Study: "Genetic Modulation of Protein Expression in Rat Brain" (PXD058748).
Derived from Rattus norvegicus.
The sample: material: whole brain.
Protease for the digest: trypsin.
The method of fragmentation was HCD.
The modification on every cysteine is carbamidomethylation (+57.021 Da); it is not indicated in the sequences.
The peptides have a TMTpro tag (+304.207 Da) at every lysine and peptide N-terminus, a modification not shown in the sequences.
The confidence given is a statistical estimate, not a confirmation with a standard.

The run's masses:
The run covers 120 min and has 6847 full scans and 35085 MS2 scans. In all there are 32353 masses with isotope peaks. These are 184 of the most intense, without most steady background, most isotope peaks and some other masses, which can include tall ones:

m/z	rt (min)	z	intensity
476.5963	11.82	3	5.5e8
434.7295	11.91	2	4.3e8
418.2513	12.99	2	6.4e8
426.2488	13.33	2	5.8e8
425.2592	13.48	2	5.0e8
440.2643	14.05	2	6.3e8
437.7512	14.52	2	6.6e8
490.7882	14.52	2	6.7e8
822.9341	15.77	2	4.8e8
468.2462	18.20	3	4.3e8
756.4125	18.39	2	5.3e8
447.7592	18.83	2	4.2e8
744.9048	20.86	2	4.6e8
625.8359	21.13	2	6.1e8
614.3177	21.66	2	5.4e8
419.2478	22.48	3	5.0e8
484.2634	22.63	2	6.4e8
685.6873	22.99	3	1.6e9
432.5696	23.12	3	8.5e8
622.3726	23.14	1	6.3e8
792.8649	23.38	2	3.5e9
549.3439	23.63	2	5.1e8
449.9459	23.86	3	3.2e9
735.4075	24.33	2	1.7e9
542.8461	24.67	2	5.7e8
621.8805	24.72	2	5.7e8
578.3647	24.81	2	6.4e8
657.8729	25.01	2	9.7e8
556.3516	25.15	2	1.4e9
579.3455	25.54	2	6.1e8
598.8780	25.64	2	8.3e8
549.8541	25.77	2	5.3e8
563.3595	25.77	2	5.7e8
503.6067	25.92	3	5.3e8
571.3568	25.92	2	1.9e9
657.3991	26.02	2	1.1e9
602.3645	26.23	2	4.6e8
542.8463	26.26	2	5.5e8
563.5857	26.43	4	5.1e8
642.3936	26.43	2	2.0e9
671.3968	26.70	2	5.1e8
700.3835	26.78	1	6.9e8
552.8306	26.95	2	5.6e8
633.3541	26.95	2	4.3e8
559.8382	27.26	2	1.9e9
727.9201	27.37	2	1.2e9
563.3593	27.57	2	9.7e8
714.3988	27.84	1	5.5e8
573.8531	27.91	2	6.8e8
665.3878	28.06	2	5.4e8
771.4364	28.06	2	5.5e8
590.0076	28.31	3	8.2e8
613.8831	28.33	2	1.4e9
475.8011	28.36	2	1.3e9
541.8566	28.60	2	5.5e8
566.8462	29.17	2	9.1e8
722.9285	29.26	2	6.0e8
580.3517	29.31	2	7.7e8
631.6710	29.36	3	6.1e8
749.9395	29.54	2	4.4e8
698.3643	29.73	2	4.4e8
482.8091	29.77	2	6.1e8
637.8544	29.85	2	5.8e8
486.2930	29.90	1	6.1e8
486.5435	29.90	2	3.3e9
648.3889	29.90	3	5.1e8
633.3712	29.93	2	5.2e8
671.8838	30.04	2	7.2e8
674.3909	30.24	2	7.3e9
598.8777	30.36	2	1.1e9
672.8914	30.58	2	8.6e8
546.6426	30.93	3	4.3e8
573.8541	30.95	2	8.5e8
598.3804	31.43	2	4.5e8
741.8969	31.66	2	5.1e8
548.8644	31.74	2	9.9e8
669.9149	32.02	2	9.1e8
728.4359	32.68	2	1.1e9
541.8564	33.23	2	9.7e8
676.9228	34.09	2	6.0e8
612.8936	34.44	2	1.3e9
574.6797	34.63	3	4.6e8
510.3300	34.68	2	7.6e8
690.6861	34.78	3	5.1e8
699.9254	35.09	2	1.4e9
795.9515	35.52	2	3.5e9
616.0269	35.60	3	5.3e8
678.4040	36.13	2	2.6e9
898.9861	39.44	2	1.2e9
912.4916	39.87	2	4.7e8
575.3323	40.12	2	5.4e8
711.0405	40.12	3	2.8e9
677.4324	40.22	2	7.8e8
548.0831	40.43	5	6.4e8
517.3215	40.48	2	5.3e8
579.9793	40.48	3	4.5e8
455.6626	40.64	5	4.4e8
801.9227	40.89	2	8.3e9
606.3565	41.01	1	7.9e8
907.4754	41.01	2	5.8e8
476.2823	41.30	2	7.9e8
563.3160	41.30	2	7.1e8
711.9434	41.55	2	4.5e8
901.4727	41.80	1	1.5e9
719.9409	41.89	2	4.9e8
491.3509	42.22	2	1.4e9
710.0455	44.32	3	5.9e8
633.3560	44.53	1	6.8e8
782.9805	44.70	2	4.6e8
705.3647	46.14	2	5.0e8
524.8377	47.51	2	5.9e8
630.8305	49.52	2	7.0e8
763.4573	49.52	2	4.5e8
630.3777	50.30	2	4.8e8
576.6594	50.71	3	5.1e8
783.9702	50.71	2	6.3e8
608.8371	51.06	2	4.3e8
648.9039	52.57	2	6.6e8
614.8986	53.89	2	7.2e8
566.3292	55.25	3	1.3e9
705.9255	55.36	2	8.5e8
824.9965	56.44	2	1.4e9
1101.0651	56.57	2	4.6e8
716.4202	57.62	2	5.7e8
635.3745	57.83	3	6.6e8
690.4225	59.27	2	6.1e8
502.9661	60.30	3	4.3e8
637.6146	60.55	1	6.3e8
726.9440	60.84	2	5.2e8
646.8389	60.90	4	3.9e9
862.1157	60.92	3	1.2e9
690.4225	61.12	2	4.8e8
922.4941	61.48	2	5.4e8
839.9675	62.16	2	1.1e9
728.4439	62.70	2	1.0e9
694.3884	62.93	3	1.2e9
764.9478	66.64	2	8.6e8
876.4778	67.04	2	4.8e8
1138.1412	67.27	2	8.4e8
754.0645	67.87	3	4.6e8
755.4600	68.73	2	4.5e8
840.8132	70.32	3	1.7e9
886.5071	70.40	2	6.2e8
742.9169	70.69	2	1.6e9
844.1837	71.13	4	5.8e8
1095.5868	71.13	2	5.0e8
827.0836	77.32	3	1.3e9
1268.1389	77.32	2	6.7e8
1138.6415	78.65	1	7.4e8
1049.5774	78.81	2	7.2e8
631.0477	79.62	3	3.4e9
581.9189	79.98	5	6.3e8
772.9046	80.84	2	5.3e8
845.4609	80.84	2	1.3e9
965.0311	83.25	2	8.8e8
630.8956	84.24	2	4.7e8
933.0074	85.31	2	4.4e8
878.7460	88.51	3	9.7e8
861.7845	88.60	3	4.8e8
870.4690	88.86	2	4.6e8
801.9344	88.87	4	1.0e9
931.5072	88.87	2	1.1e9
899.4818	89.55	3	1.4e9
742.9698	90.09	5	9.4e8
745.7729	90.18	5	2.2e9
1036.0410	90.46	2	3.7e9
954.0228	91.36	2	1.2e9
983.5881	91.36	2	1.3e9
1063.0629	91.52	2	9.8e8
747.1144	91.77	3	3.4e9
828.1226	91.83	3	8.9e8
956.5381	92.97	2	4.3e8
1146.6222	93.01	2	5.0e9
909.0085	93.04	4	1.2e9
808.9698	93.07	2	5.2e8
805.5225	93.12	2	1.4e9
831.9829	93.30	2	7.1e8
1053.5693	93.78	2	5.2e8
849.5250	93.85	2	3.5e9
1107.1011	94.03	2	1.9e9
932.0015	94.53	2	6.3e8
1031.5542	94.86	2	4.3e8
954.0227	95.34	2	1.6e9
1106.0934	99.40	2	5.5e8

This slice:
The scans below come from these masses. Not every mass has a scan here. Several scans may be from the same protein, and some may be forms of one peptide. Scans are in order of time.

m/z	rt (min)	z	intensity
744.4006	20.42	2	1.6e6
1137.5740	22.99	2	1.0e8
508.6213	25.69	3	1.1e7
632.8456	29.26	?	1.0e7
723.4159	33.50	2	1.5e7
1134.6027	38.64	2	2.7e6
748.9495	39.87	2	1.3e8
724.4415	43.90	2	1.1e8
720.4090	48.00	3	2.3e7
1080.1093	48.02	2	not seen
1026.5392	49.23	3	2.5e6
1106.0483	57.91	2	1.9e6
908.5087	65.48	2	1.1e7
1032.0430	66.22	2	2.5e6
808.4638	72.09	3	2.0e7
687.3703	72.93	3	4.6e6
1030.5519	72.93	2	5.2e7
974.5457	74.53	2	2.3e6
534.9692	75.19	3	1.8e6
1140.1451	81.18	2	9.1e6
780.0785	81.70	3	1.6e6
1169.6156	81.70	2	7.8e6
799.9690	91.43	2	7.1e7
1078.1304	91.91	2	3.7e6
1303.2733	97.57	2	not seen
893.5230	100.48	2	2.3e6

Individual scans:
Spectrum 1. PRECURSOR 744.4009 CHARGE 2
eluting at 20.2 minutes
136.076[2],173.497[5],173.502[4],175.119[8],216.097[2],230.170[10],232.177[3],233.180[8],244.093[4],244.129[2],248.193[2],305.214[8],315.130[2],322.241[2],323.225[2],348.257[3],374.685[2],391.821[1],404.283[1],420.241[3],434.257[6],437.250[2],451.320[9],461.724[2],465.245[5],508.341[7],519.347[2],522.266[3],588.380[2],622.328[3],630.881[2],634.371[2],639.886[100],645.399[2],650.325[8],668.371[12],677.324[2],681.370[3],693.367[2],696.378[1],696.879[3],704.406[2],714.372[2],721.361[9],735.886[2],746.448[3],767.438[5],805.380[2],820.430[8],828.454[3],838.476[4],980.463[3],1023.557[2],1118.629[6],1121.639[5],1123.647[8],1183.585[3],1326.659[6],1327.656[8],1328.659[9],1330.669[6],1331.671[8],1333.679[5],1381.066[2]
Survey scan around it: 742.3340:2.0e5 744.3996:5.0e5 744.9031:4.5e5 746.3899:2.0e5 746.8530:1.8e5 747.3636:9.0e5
Sequence: CGQAVCGK
Conf.: 0.99
Labelled peaks:
- 451.320: y1
- 508.341: y2
- 668.371: y3
- 767.438: y4
- 838.476: y5
- 1023.557: y7
- 465.245: b1
- 522.266: b2
- 650.325: b3
- 721.361: b4
- 820.430: b5
- 980.463: b6
- 437.250: a1
- 622.328: a3
- 693.367: a4
- 735.886: precursor-NH3++
- 305.214: intact tag

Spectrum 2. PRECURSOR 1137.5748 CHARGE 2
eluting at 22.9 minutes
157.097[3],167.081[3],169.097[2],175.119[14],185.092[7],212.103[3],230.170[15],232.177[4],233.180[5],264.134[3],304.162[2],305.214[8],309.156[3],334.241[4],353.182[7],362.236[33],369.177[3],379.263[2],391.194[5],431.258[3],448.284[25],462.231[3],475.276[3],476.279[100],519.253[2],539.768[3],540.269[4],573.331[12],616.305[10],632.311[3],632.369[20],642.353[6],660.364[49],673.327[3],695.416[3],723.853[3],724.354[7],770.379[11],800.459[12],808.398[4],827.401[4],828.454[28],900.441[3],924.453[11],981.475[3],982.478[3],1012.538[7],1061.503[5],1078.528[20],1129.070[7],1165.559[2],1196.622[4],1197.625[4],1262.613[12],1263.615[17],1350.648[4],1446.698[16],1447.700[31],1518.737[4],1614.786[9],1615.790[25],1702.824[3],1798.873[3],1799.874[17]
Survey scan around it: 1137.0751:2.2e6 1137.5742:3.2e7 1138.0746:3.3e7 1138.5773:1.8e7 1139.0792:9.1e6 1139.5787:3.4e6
Sequence: GNPSPAPSPSPGPGPGPGASER
Conf.: 0.99
Labelled peaks:
- 175.119: y1
- 304.162: y2
- 391.194: y3
- 462.231: y4
- 519.253: y5
- 616.305: y6
- 673.327: y7
- 770.379: y8
- 827.401: y9
- 924.453: y10
- 981.475: y11
- 1078.528: y12
- 539.768: y12++
- 1165.559: y13
- 1262.613: y14
- 1446.698: y16
- 723.853: y16++
- 1614.786: y18
- 1798.873: y20
- 362.236: b1
- 476.279: b2
- 573.331: b3
- 660.364: b4
- 828.454: b6
- 1012.538: b8
- 1196.622: b10
- 1061.503: y12-NH3
- 642.353: b4-H2O
- 334.241: a1
- 448.284: a2
- 632.369: a4
- 800.459: a6
- 1129.070: precursor-NH3++
- 157.097: internal PS-CO
- 167.081: internal PS-H2O
- 169.097: internal PA
- 185.092: internal PS
- 212.103: internal NP
- 309.156: internal PGPG
- 353.182: internal PSPA
- 369.177: internal PSPS
- 305.214: intact tag
- 540.269: y12++ isotope
- 982.478: y11 isotope
- 1197.625: b10 isotope
- 1263.615: y14 isotope

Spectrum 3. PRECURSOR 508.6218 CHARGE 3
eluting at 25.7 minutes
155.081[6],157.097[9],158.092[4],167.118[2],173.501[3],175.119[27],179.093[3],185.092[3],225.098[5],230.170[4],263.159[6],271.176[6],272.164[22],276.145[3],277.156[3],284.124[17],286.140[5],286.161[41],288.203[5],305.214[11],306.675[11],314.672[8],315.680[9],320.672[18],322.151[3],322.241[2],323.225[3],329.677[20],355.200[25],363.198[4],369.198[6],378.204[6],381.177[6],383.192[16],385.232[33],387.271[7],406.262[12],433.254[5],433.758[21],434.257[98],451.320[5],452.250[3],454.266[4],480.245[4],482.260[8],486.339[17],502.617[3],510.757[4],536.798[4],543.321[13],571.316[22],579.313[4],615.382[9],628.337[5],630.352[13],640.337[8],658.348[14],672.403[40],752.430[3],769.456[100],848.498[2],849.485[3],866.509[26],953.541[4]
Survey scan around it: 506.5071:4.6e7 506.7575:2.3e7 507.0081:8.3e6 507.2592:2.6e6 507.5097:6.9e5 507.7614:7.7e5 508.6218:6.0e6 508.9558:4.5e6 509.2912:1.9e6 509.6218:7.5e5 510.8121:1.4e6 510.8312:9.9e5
Sequence: EHSPPGEVVLR
Conf.: 0.99
Labelled peaks:
- 175.119: y1
- 288.203: y2
- 387.271: y3
- 486.339: y4
- 615.382: y5
- 672.403: y6
- 769.456: y7
- 385.232: y7++
- 866.509: y8
- 433.758: y8++
- 953.541: y9
- 434.257: b1
- 571.316: b2
- 286.161: b2++
- 658.348: b3
- 329.677: b3++
- 378.204: b4++
- 158.092: y1-NH3
- 271.176: y2-NH3
- 752.430: y7-NH3
- 848.498: y8-H2O
- 849.485: y8-NH3
- 536.798: y10-H2O++
- 277.156: b2-H2O++
- 640.337: b3-H2O
- 320.672: b3-H2O++
- 369.198: b4-H2O++
- 510.757: b7-H2O++
- 406.262: a1
- 543.321: a2
- 630.352: a3
- 502.617: precursor-H2O+++
- 155.081: internal PG
- 157.097: internal SP-CO
- 185.092: internal SP
- 225.098: internal HS
- 284.124: internal PGE
- 286.140: internal GEV
- 322.151: internal HSP
- 381.177: internal PPGE
- 383.192: internal PGEV
- 480.245: internal PPGEV
- 482.260: internal PGEVV
- 579.313: internal PPGEVV
- 305.214: intact tag

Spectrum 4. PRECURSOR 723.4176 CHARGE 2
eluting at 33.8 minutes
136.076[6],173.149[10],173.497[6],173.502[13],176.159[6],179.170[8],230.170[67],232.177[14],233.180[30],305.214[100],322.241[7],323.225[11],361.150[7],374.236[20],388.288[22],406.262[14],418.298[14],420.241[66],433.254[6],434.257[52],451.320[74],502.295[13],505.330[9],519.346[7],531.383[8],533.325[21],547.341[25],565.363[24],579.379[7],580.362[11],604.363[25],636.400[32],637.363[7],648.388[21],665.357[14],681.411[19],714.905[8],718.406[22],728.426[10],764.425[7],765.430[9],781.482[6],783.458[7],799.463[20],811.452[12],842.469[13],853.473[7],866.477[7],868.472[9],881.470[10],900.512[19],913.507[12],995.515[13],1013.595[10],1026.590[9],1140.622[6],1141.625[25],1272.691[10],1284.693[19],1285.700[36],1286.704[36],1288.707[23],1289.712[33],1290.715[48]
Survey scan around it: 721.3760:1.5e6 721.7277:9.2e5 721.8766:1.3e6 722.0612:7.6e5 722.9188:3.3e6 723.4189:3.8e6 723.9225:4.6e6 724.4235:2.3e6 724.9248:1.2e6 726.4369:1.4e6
Sequence: DIANYNK
Conf.: 0.99
Labelled peaks:
- 451.320: y1
- 565.363: y2
- 728.426: y3
- 842.469: y4
- 913.507: y5
- 1026.590: y6
- 420.241: b1
- 533.325: b2
- 604.363: b3
- 718.406: b4
- 881.470: b5
- 995.515: b6
- 505.330: a2
- 853.473: a5
- 714.905: precursor-NH3++
- 136.076: Imm-Y
- 305.214: intact tag

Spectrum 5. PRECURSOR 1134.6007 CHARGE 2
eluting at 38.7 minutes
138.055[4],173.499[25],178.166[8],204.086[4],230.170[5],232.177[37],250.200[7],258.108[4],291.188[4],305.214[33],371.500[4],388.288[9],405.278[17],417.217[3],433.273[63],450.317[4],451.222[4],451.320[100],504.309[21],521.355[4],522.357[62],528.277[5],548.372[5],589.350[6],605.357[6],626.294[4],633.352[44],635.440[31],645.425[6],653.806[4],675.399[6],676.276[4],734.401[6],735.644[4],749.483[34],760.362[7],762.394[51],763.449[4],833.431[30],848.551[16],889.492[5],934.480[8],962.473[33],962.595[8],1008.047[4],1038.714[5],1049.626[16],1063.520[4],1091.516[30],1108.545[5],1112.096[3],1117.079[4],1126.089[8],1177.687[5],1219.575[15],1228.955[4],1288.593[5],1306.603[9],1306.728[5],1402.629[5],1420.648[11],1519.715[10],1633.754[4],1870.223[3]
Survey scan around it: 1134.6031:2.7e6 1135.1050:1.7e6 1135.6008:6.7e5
Sequence: QAEEAEEQSNVNLAK
Conf.: 0.99
Labelled peaks:
- 451.320: y1
- 522.357: y2
- 635.440: y3
- 749.483: y4
- 848.551: y5
- 962.595: y6
- 1049.626: y7
- 1177.687: y8
- 589.350: y8++
- 1306.728: y9
- 433.273: b1
- 504.309: b2
- 633.352: b3
- 762.394: b4
- 833.431: b5
- 962.473: b6
- 1091.516: b7
- 1219.575: b8
- 1306.603: b9
- 1420.648: b10
- 1519.715: b11
- 1633.754: b12
- 1288.593: b9-H2O
- 1402.629: b10-H2O
- 405.278: a1
- 605.357: a3
- 734.401: a4
- 934.480: a6
- 1063.520: a7
- 1126.089: precursor-NH3++
- 258.108: internal EQ
- 305.214: intact tag

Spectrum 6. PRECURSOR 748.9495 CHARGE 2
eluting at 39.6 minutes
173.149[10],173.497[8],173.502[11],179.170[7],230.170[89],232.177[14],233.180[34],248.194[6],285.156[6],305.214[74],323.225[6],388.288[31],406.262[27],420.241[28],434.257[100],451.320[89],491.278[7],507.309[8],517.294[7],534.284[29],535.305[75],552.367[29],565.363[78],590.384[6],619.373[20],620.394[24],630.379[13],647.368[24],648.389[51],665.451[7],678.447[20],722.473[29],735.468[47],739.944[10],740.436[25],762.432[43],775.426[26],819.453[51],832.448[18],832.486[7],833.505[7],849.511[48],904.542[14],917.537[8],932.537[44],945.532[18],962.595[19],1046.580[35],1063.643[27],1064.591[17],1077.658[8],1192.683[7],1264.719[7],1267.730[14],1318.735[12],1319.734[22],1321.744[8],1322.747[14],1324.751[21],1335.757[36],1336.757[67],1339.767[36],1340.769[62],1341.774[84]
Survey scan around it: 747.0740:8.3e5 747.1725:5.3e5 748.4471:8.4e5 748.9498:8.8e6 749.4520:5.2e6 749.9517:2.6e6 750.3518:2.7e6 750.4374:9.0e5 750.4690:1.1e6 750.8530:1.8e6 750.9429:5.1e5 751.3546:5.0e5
Sequence: ETINGLNK
Conf.: 0.99
Labelled peaks:
- 451.320: y1
- 565.363: y2
- 678.447: y3
- 735.468: y4
- 849.511: y5
- 962.595: y6
- 1063.643: y7
- 434.257: b1
- 535.305: b2
- 648.389: b3
- 762.432: b4
- 819.453: b5
- 932.537: b6
- 1046.580: b7
- 832.486: y5-NH3
- 517.294: b2-H2O
- 630.379: b3-H2O
- 406.262: a1
- 507.309: a2
- 620.394: a3
- 904.542: a6
- 739.944: precursor-H2O++
- 740.436: precursor-NH3++
- 285.156: internal ING
- 305.214: intact tag

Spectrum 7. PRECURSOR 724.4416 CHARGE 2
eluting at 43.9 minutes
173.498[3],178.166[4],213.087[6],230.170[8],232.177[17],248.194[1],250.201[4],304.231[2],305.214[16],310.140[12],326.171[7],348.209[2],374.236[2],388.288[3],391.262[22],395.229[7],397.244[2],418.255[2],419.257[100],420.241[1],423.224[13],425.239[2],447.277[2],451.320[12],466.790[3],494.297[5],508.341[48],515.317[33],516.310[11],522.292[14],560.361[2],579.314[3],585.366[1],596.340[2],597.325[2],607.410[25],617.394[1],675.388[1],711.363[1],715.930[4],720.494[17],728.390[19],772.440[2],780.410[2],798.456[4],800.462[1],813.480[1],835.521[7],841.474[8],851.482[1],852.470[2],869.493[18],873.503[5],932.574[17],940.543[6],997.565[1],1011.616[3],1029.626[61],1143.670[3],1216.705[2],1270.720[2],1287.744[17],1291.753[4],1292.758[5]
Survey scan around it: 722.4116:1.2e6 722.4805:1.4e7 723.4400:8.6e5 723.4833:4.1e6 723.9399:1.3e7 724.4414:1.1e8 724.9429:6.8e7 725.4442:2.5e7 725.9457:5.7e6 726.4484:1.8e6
Sequence: NPPDIVGK
Conf.: 0.99
Labelled peaks:
- 451.320: y1
- 508.341: y2
- 607.410: y3
- 720.494: y4
- 835.521: y5
- 932.574: y6
- 466.790: y6++
- 1029.626: y7
- 515.317: y7++
- 419.257: b1
- 516.310: b2
- 728.390: b4
- 841.474: b5
- 940.543: b6
- 997.565: b7
- 1011.616: y7-H2O
- 596.340: b3-NH3
- 711.363: b4-NH3
- 391.262: a1
- 585.366: a3
- 813.480: a5
- 715.930: precursor-NH3++
- 213.087: internal PD
- 310.140: internal PPD
- 326.171: internal PDI
- 423.224: internal PPDI
- 425.239: internal PDIV
- 522.292: internal PPDIV
- 579.314: internal PPDIVG
- 305.214: intact tag

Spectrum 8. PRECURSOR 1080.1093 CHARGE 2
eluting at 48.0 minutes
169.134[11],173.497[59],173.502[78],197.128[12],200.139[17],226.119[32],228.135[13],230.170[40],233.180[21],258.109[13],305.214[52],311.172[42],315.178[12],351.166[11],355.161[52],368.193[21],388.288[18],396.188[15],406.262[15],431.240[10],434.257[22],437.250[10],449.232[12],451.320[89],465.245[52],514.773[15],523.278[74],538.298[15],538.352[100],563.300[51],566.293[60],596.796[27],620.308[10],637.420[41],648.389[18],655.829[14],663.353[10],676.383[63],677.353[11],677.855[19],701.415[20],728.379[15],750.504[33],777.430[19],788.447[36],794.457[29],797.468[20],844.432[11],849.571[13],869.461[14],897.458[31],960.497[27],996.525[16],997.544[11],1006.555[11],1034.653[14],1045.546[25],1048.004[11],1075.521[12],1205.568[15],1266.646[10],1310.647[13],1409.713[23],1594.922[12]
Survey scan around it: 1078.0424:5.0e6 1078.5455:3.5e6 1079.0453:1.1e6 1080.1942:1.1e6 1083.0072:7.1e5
Sequence: CTPPHVENAVIVSK
Conf.: 0.99
Labelled peaks:
- 451.320: y1
- 538.352: y2
- 637.420: y3
- 750.504: y4
- 849.571: y5
- 1034.653: y7
- 797.468: y12++
- 465.245: b1
- 566.293: b2
- 897.458: b5
- 996.525: b6
- 620.308: b8++
- 1310.647: b9
- 655.829: b9++
- 1409.713: b10
- 437.250: a1
- 538.298: a2
- 869.461: a5
- 431.240: internal PPHV
- 305.214: intact tag

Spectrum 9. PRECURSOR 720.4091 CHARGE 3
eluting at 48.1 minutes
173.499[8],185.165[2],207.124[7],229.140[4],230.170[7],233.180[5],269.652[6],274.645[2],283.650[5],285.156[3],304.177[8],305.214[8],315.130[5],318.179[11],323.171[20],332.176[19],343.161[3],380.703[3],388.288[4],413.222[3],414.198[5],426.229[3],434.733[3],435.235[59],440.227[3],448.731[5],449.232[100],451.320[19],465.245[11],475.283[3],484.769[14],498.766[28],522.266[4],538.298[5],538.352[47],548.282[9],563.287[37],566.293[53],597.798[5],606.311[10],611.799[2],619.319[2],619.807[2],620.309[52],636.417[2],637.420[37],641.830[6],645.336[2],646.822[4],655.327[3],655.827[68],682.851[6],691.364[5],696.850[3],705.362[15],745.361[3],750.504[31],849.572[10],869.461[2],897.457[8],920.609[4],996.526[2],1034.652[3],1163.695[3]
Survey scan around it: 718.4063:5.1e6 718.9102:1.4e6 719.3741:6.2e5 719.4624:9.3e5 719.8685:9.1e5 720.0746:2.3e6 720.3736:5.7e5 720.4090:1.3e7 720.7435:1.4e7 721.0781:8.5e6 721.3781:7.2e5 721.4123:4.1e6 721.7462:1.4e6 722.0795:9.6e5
The same neutral mass as scan 8, at another charge and at about the same time. Shared peaks include scan 8's b8++, b9++, y1, y2, y3, y4, y5 and y7.
Sequence: CTPPHVENAVIVSK
Conf.: 0.99
Labelled peaks:
- 451.320: y1
- 538.352: y2
- 637.420: y3
- 750.504: y4
- 849.572: y5
- 920.609: y6
- 1034.652: y7
- 1163.695: y8
- 465.245: b1
- 566.293: b2
- 897.457: b5
- 449.232: b5++
- 996.526: b6
- 498.766: b6++
- 563.287: b7++
- 620.309: b8++
- 655.827: b9++
- 705.362: b10++
- 548.282: b2-H2O
- 645.336: b3-H2O
- 440.227: b5-H2O++
- 611.799: b8-NH3++
- 646.822: b9-H2O++
- 696.850: b10-NH3++
- 538.298: a2
- 869.461: a5
- 285.156: internal NAV
- 315.130: internal ENA
- 343.161: internal VEN
- 414.198: internal VENA
- 305.214: intact tag

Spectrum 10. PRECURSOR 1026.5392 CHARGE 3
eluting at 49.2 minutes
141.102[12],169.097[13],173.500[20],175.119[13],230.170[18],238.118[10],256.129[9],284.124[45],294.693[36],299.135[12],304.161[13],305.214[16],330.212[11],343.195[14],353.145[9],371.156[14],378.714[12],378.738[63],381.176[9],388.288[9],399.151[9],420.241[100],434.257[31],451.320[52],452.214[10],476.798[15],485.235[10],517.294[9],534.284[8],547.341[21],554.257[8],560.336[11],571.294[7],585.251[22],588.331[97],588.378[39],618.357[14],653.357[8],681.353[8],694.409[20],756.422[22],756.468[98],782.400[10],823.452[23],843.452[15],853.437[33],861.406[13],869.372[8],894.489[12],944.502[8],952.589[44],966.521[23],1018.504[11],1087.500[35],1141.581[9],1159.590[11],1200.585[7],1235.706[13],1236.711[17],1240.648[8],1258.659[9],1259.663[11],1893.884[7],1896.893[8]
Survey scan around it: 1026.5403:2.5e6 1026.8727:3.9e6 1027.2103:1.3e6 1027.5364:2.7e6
Sequence: DPAPASTQSVPADSVDPADPVPAHK
Conf.: 0.99
Labelled peaks:
- 451.320: y1
- 588.378: y2
- 294.693: y2++
- 330.212: y3++
- 756.468: y4
- 378.738: y4++
- 952.589: y6
- 476.798: y6++
- 1235.706: y9
- 618.357: y9++
- 420.241: b1
- 517.294: b2
- 588.331: b3
- 756.422: b5
- 843.452: b6
- 944.502: b7
- 1159.590: b9
- 1258.659: b10
- 853.437: y14-NH3++
- 1141.581: b9-H2O
- 1240.648: b10-H2O
- 560.336: a3
- 141.102: internal PA-CO
- 169.097: internal PA
- 238.118: internal PAS-H2O
- 256.129: internal PAS
- 284.124: internal PAD
- 371.156: internal PADS
- 381.176: internal PADP
- 399.151: internal DPAD
- 485.235: internal PASTQ
- 585.251: internal PADSVD
- 305.214: intact tag
- 1236.711: y9 isotope
- 1259.663: b10 isotope
Probably mixed in: DNFTAIPEGTNGVEER [z=2] - y1 175.119, y2 304.161, b2 534.284, b3 681.353, b4 782.400, y8 861.406, b6 966.521, y10 1087.500, y11 1200.585

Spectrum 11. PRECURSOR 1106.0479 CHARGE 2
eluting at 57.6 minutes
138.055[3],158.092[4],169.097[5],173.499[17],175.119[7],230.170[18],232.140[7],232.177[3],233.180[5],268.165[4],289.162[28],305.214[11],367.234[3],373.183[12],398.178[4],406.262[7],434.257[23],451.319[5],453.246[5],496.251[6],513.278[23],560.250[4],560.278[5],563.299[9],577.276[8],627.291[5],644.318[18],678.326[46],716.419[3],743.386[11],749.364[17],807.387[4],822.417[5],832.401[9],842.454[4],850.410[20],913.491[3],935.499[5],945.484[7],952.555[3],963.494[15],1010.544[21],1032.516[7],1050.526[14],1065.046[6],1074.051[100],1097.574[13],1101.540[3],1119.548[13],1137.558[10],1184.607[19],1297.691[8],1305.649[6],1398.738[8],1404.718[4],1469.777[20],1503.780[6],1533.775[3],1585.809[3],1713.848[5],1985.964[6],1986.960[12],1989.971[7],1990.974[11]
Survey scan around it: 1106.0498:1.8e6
Sequence: EEDATLSSPAVVMPTM(ox)GR
Conf.: 0.99
Labelled peaks:
- 175.119: y1
- 232.140: y2
- 577.276: y5
- 807.387: y7
- 1533.775: y15
- 434.257: b1
- 563.299: b2
- 678.326: b3
- 749.364: b4
- 850.410: b5
- 963.494: b6
- 1050.526: b7
- 1137.558: b8
- 1305.649: b10
- 1404.718: b11
- 1503.780: b12
- 158.092: y1-NH3
- 513.278: y5-CH4SO
- 560.250: y5-NH3
- 644.318: y6-CH4SO
- 743.386: y7-CH4SO
- 842.454: y8-CH4SO
- 913.491: y9-CH4SO
- 1010.544: y10-CH4SO
- 1097.574: y11-CH4SO
- 1184.607: y12-CH4SO
- 1297.691: y13-CH4SO
- 1398.738: y14-CH4SO
- 1469.777: y15-CH4SO
- 1713.848: y17-CH4SO
- 832.401: b5-H2O
- 945.484: b6-H2O
- 1032.516: b7-H2O
- 1119.548: b8-H2O
- 406.262: a1
- 822.417: a5
- 935.499: a6
- 1074.051: precursor-CH4SO++
- 268.165: internal PAV
- 367.234: internal PAVV
- 305.214: intact tag

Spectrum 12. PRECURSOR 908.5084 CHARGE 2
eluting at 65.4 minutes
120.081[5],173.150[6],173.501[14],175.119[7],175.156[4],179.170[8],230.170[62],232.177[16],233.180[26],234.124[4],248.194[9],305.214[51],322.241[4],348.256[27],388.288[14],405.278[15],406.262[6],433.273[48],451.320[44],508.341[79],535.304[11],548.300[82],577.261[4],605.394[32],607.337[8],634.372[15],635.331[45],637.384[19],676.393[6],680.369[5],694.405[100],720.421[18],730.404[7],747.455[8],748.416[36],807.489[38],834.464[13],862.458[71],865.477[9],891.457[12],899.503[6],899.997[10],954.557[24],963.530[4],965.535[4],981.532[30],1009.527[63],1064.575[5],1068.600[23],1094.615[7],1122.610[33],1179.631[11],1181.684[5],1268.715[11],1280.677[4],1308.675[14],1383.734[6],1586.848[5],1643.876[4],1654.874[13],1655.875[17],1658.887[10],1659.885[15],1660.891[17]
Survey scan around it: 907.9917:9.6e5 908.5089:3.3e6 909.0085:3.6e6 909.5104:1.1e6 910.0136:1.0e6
Sequence: QDSLNFIGEGK
Conf.: 0.99
Labelled peaks:
- 451.320: y1
- 508.341: y2
- 637.384: y3
- 694.405: y4
- 807.489: y5
- 954.557: y6
- 1068.600: y7
- 1181.684: y8
- 1268.715: y9
- 1383.734: y10
- 433.273: b1
- 548.300: b2
- 635.331: b3
- 748.416: b4
- 862.458: b5
- 1009.527: b6
- 1122.610: b7
- 1179.631: b8
- 1308.675: b9
- 676.393: y4-H2O
- 730.404: b4-H2O
- 405.278: a1
- 607.337: a3
- 720.421: a4
- 834.464: a5
- 981.532: a6
- 1094.615: a7
- 1280.677: a9
- 899.503: precursor-H2O++
- 899.997: precursor-NH3++
- 120.081: Imm-F
- 305.214: intact tag

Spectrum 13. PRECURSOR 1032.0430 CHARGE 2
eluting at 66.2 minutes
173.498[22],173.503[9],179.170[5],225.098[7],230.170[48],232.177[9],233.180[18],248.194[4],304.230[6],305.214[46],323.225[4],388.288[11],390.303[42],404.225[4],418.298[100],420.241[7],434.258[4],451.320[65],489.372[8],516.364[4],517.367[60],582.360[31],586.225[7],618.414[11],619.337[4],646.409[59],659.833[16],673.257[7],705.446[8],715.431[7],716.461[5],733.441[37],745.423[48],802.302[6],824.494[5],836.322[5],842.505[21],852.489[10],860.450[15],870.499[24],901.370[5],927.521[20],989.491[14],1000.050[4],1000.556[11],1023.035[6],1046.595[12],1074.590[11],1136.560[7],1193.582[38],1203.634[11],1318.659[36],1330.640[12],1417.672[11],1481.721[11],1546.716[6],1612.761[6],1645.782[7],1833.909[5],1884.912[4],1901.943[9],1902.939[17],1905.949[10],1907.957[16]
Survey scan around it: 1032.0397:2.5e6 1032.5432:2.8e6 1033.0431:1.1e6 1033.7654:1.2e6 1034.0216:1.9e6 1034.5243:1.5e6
Sequence: LVESHGFEDYMK
Conf.: 0.99
Labelled peaks:
- 451.320: y1
- 582.360: y2
- 745.423: y3
- 860.450: y4
- 989.491: y5
- 1136.560: y6
- 1193.582: y7
- 1330.640: y8
- 1417.672: y9
- 1546.716: y10
- 1645.782: y11
- 418.298: b1
- 517.367: b2
- 646.409: b3
- 733.441: b4
- 870.499: b5
- 927.521: b6
- 1074.590: b7
- 1203.634: b8
- 1318.659: b9
- 659.833: b9++
- 1481.721: b10
- 1612.761: b11
- 715.431: b4-H2O
- 852.489: b5-H2O
- 390.303: a1
- 489.372: a2
- 618.414: a3
- 705.446: a4
- 842.505: a5
- 1046.595: a7
- 1023.035: precursor-H2O++
- 225.098: internal SH
- 305.214: intact tag

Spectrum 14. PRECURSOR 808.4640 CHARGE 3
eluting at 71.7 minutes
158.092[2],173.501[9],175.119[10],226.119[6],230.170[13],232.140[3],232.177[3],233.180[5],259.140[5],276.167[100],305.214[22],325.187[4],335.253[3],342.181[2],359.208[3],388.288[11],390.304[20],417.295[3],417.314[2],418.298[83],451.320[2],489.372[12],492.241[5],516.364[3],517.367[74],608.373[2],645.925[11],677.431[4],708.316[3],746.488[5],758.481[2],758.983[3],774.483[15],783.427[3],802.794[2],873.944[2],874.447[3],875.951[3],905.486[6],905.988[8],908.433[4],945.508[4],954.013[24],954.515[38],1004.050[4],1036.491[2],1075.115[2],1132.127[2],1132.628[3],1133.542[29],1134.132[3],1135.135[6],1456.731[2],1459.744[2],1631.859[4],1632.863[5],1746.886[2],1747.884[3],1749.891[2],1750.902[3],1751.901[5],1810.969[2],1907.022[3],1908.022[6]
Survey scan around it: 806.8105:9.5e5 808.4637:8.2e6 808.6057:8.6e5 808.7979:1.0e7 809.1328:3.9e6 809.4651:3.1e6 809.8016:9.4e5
Sequence: LVPPFKPQVTSETDTR
Conf.: 0.99
Labelled peaks:
- 175.119: y1
- 276.167: y2
- 492.241: y4
- 708.316: y6
- 908.433: y8
- 1036.491: y9
- 1133.542: y10
- 783.427: y11++
- 905.486: y13++
- 1907.022: y14
- 954.013: y14++
- 418.298: b1
- 517.367: b2
- 645.925: b6++
- 758.481: b8++
- 158.092: y1-NH3
- 259.140: y2-NH3
- 945.508: y14-NH3++
- 390.304: a1
- 489.372: a2
- 802.794: precursor-NH3+++
- 226.119: internal PQ
- 325.187: internal PQV
- 342.181: internal PPF
- 677.431: internal PFK
- 774.483: internal PPFK
- 305.214: intact tag
- 758.983: b8++ isotope
- 905.988: y13++ isotope
- 954.515: y14++ isotope
- 1908.022: y14 isotope

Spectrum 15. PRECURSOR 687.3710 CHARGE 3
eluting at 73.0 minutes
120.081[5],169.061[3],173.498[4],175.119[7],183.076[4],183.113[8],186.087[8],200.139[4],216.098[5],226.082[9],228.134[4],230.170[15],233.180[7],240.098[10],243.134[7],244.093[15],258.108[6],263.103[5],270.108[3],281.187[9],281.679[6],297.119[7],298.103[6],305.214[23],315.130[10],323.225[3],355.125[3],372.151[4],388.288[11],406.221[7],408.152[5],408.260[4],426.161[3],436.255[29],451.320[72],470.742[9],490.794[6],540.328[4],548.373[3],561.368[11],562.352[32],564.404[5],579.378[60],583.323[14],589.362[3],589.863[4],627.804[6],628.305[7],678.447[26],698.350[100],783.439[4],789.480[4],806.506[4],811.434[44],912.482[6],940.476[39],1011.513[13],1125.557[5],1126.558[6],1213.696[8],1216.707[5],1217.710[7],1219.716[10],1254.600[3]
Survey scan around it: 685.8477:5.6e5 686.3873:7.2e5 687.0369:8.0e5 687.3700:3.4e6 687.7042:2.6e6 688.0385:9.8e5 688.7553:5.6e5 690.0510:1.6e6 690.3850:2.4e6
Sequence: MFDLEANEQVQK
Conf.: 0.99
Labelled peaks:
- 451.320: y1
- 579.378: y2
- 678.447: y3
- 806.506: y4
- 436.255: b1
- 583.323: b2
- 698.350: b3
- 811.434: b4
- 940.476: b5
- 1011.513: b6
- 1125.557: b7
- 1254.600: b8
- 561.368: y2-H2O
- 562.352: y2-NH3
- 281.679: y2-NH3++
- 789.480: y4-NH3
- 408.260: a1
- 783.439: a4
- 912.482: a5
- 186.087: internal AN
- 200.139: internal QV-CO
- 216.098: internal NE-CO
- 226.082: internal NE-H2O
- 228.134: internal QV
- 240.098: internal EQ-H2O
- 243.134: internal LE
- 244.093: internal NE
- 258.108: internal EQ
- 263.103: internal FD
- 297.119: internal EAN-H2O
- 315.130: internal EAN
- 372.151: internal NEQ
- 120.081: Imm-F
- 305.214: intact tag
- 1126.558: b7 isotope

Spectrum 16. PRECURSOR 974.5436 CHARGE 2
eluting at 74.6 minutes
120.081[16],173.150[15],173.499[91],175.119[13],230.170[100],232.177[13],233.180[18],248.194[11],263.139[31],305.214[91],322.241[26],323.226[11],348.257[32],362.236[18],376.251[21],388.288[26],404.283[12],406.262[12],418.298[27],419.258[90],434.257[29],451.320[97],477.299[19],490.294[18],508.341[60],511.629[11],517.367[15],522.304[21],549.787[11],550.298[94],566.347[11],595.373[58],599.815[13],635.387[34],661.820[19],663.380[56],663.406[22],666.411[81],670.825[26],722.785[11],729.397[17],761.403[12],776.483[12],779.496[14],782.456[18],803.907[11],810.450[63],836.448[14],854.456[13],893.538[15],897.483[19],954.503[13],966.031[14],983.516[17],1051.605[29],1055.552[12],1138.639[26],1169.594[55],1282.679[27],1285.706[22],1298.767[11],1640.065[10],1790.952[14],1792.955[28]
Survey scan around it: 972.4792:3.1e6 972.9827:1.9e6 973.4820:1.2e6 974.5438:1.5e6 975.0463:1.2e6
Sequence: NMLFSGTNIASGK
Conf.: 0.99
Labelled peaks:
- 451.320: y1
- 508.341: y2
- 595.373: y3
- 666.411: y4
- 779.496: y5
- 893.538: y6
- 1051.605: y8
- 1138.639: y9
- 1285.706: y10
- 419.258: b1
- 550.298: b2
- 663.380: b3
- 810.450: b4
- 897.483: b5
- 954.503: b6
- 1055.552: b7
- 1169.594: b8
- 1282.679: b9
- 522.304: a2
- 635.387: a3
- 782.456: a4
- 966.031: precursor-NH3++
- 120.081: Imm-F
- 305.214: intact tag

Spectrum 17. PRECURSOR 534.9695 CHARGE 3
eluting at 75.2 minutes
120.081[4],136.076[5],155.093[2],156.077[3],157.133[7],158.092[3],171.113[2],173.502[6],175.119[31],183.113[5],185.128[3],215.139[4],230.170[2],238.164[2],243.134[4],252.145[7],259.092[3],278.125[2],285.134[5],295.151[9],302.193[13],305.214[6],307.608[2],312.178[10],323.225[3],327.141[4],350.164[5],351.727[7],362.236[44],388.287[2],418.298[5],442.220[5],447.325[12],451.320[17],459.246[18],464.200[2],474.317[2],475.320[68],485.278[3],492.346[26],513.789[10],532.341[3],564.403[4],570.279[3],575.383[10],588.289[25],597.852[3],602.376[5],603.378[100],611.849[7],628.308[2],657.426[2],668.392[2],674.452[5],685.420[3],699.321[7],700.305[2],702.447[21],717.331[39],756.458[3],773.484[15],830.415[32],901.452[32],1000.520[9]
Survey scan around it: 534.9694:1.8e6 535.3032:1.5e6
Sequence: GLQVALEEFHR
Conf.: 0.99
Labelled peaks:
- 175.119: y1
- 312.178: y2
- 459.246: y3
- 588.289: y4
- 717.331: y5
- 830.415: y6
- 901.452: y7
- 1000.520: y8
- 362.236: b1
- 475.320: b2
- 603.378: b3
- 702.447: b4
- 773.484: b5
- 158.092: y1-NH3
- 295.151: y2-NH3
- 442.220: y3-NH3
- 570.279: y4-H2O
- 699.321: y5-H2O
- 700.305: y5-NH3
- 350.164: y5-H2O++
- 685.420: b4-NH3
- 756.458: b5-NH3
- 447.325: a2
- 575.383: a3
- 674.452: a4
- 157.133: internal AL-CO
- 171.113: internal VA
- 185.128: internal AL
- 215.139: internal LE-CO
- 243.134: internal LE
- 259.092: internal EE
- 285.134: internal FH
- 120.081: Imm-F
- 305.214: intact tag

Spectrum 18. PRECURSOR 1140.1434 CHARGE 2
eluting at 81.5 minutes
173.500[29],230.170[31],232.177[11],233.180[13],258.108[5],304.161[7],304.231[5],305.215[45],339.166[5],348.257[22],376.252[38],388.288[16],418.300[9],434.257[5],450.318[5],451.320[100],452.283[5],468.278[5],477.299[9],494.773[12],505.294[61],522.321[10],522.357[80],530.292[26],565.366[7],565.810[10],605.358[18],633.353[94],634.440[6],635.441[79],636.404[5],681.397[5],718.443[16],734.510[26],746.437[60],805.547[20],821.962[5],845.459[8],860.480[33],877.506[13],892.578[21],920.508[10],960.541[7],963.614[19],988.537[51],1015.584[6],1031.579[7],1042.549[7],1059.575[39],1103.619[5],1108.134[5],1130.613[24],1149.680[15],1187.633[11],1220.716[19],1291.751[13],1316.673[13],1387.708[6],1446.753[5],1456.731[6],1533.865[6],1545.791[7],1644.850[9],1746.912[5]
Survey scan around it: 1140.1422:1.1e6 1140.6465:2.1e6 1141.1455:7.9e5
Sequence: AEQINQAAGEASAVLAK
Conf.: 0.99
Labelled peaks:
- 451.320: y1
- 522.357: y2
- 635.441: y3
- 734.510: y4
- 805.547: y5
- 892.578: y6
- 963.614: y7
- 1149.680: y9
- 1220.716: y10
- 1291.751: y11
- 1533.865: y13
- 376.252: b1
- 505.294: b2
- 633.353: b3
- 746.437: b4
- 860.480: b5
- 988.537: b6
- 1059.575: b7
- 1130.613: b8
- 1187.633: b9
- 1316.673: b10
- 1387.708: b11
- 1545.791: b13
- 1644.850: b14
- 1042.549: b7-NH3
- 1456.731: b12-H2O
- 348.257: a1
- 477.299: a2
- 605.358: a3
- 718.443: a4
- 960.541: a6
- 1031.579: a7
- 258.108: internal EQ
- 305.215: intact tag

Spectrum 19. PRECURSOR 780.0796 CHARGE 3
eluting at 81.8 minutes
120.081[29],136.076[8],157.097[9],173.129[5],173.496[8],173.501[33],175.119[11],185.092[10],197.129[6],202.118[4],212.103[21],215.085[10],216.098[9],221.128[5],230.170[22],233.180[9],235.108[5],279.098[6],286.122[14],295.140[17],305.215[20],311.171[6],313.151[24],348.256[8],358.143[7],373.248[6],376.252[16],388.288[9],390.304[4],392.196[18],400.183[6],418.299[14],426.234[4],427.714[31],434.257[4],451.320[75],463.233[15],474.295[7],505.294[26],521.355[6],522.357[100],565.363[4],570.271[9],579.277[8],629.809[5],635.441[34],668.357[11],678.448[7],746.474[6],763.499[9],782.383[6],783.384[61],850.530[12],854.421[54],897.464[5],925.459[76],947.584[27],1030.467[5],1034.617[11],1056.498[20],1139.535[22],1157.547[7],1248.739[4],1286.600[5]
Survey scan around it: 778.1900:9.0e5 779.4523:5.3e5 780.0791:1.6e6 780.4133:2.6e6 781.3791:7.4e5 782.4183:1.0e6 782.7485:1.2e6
Sequence: AEYDAAMTFSPSQIAK
Conf.: 0.99
Labelled peaks:
- 451.320: y1
- 522.357: y2
- 635.441: y3
- 763.499: y4
- 850.530: y5
- 947.584: y6
- 474.295: y6++
- 1034.617: y7
- 376.252: b1
- 505.294: b2
- 668.357: b3
- 783.384: b4
- 854.421: b5
- 925.459: b6
- 1056.498: b7
- 1157.547: b8
- 746.474: y4-NH3
- 1139.535: b8-H2O
- 1286.600: b9-H2O
- 348.256: a1
- 897.464: a6
- 157.097: internal SP-CO
- 185.092: internal SP
- 216.098: internal SQ
- 235.108: internal FS
- 279.098: internal YD
- 295.140: internal PSQ-H2O
- 313.151: internal PSQ
- 400.183: internal SPSQ
- 426.234: internal PSQI
- 120.081: Imm-F
- 136.076: Imm-Y
- 305.215: intact tag

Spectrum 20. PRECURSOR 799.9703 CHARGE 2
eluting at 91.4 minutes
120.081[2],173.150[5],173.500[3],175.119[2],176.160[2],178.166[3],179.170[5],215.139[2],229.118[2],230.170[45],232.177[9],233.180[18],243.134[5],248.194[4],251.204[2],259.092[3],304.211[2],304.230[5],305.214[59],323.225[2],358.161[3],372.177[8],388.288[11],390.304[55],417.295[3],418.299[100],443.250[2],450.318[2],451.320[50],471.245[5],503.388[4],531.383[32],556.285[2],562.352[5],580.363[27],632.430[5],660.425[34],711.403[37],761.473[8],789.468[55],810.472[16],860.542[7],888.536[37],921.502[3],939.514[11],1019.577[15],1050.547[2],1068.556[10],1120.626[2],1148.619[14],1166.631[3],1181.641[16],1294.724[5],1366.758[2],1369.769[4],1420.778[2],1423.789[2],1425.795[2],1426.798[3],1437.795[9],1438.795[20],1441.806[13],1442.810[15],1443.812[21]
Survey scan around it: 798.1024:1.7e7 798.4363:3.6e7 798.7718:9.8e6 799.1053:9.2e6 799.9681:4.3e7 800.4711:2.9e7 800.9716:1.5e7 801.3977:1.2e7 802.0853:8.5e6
Sequence: ILEEVMEK
Conf.: 0.99
Labelled peaks:
- 451.320: y1
- 580.363: y2
- 711.403: y3
- 810.472: y4
- 939.514: y5
- 1068.556: y6
- 1181.641: y7
- 418.299: b1
- 531.383: b2
- 660.425: b3
- 789.468: b4
- 888.536: b5
- 1019.577: b6
- 1148.619: b7
- 562.352: y2-H2O
- 921.502: y5-H2O
- 1050.547: y6-H2O
- 390.304: a1
- 503.388: a2
- 632.430: a3
- 761.473: a4
- 860.542: a5
- 1120.626: a7
- 215.139: internal LE-CO
- 229.118: internal EV
- 243.134: internal LE
- 259.092: internal EE
- 358.161: internal EEV
- 372.177: internal LEE
- 471.245: internal LEEV
- 305.214: intact tag

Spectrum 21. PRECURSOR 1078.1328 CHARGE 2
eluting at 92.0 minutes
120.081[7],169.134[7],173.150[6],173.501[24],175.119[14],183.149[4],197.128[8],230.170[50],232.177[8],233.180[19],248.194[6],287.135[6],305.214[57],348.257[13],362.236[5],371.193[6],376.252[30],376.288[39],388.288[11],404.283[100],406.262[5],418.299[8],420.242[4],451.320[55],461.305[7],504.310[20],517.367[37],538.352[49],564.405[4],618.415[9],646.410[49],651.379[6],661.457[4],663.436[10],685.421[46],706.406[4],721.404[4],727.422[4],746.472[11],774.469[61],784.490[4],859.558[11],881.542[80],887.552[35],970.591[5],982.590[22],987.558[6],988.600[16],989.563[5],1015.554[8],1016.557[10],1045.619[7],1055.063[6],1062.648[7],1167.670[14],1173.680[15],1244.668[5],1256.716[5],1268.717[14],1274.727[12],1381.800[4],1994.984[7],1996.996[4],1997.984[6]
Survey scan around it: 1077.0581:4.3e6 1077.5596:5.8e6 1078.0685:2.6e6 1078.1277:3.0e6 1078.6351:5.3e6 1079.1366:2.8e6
Sequence: VLEQLTGQTPVFSK
Conf.: 0.99
Labelled peaks:
- 451.320: y1
- 538.352: y2
- 685.421: y3
- 784.490: y4
- 881.542: y5
- 982.590: y6
- 1167.670: y8
- 1268.717: y9
- 1381.800: y10
- 404.283: b1
- 517.367: b2
- 646.410: b3
- 774.469: b4
- 887.552: b5
- 988.600: b6
- 1045.619: b7
- 1173.680: b8
- 1274.727: b9
- 970.591: b6-H2O
- 1256.716: b9-H2O
- 376.288: a1
- 618.415: a3
- 746.472: a4
- 859.558: a5
- 169.134: internal PV-CO
- 197.128: internal PV
- 287.135: internal TGQ
- 371.193: internal LEQ
- 120.081: Imm-F
- 305.214: intact tag

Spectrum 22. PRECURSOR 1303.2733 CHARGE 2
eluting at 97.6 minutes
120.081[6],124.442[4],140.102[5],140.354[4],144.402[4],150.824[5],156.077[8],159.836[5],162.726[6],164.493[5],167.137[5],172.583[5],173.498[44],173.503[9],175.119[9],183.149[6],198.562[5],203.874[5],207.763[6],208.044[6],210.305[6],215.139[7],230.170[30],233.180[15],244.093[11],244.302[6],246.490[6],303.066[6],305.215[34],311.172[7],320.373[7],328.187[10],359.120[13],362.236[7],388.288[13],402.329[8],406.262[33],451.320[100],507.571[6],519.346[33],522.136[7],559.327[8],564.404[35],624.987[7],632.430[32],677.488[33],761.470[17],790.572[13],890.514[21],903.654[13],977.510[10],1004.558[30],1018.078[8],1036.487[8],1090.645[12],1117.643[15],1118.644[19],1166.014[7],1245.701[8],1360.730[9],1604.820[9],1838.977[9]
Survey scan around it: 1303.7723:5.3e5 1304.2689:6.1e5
Sequence: TILEENIQDQDVLLLIK
Conf.: 0.99
Labelled peaks:
- 451.320: y1
- 564.404: y2
- 677.488: y3
- 790.572: y4
- 903.654: y5
- 406.262: b1
- 519.346: b2
- 632.430: b3
- 761.470: b4
- 890.514: b5
- 1004.558: b6
- 1117.643: b7
- 1245.701: b8
- 1360.730: b9
- 244.093: internal EN
- 328.187: internal DVL
- 359.120: internal DQD
- 305.215: intact tag
- 1118.644: b7 isotope

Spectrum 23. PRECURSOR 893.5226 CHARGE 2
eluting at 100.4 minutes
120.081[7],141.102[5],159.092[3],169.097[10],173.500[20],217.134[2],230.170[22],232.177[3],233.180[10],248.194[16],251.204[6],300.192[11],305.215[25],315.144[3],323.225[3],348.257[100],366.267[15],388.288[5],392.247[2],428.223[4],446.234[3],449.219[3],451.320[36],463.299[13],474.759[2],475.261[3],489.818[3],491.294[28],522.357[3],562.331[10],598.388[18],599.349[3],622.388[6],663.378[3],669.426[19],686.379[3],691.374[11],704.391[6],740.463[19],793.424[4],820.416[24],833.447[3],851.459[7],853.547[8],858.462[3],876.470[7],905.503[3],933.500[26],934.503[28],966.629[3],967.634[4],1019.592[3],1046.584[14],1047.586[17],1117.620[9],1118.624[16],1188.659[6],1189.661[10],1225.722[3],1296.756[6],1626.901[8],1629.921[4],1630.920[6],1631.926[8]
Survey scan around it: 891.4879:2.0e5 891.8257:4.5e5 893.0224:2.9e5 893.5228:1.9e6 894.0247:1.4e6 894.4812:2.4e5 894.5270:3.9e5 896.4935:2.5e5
Sequence: WAEELIAAFK
Conf.: 0.99
Labelled peaks:
- 451.320: y1
- 598.388: y2
- 669.426: y3
- 740.463: y4
- 853.547: y5
- 966.629: y6
- 491.294: b1
- 562.331: b2
- 691.374: b3
- 820.416: b4
- 933.500: b5
- 1046.584: b6
- 1117.620: b7
- 1188.659: b8
- 463.299: a1
- 663.378: a3
- 905.503: a5
- 120.081: Imm-F
- 159.092: Imm-W
- 305.215: intact tag
- 934.503: b5 isotope
- 1047.586: b6 isotope

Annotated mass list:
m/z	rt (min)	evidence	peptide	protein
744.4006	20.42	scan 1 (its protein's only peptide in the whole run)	CGQAVCGK	Wdfy1 (rests on one peptide)
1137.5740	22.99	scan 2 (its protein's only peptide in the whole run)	GNPSPAPSPSPGPGPGPGASER	Slc7a10 (rests on one peptide)
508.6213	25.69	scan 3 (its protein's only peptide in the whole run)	EHSPPGEVVLR	Bin2 (rests on one peptide)
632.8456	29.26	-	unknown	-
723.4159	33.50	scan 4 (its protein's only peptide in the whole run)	DIANYNK	Tm9sf4 (rests on one peptide)
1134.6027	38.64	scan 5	QAEEAEEQSNVNLAK	Myh4 (or a close relative)
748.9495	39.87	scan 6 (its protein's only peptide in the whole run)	ETINGLNK	Ngly1 (rests on one peptide)
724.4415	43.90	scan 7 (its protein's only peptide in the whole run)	NPPDIVGK	Mpz (rests on one peptide)
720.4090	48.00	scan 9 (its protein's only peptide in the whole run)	CTPPHVENAVIVSK	Cr1l (rests on one peptide)
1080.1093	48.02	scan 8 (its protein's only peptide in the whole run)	CTPPHVENAVIVSK	Cr1l (rests on one peptide)
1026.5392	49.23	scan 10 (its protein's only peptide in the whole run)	DPAPASTQSVPADSVDPADPVPAHK	Fam13c (rests on one peptide)
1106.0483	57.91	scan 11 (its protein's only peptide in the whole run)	EEDATLSSPAVVMPTM(ox)GR	Aldh6a1 (rests on one peptide)
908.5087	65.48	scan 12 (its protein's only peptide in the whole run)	QDSLNFIGEGK	Rundc3b (rests on one peptide)
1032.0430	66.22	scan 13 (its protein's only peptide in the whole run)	LVESHGFEDYMK	Fabp5 (rests on one peptide)
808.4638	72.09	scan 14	LVPPFKPQVTSETDTR	Akt3
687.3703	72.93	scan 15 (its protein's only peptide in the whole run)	MFDLEANEQVQK	Dpp6 (rests on one peptide)
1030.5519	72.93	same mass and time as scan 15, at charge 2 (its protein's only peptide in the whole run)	MFDLEANEQVQK	Dpp6 (rests on one peptide)
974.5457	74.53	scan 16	NMLFSGTNIASGK	Atp2a3
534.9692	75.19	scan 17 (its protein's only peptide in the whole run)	GLQVALEEFHR	Rarres2 (rests on one peptide)
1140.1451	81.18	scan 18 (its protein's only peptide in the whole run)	AEQINQAAGEASAVLAK	Stoml2 (rests on one peptide)
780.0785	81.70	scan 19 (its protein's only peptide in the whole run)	AEYDAAMTFSPSQIAK	Arsa (rests on one peptide)
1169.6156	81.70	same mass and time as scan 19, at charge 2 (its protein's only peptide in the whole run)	AEYDAAMTFSPSQIAK	Arsa (rests on one peptide)
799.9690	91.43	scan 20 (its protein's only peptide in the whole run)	ILEEVMEK	Lnpk (rests on one peptide)
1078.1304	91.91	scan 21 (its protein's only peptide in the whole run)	VLEQLTGQTPVFSK	Rpl11 (rests on one peptide)
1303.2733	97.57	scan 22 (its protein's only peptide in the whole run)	TILEENIQDQDVLLLIK	Ubac1 (rests on one peptide)
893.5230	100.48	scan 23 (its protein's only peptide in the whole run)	WAEELIAAFK	Clybl (rests on one peptide)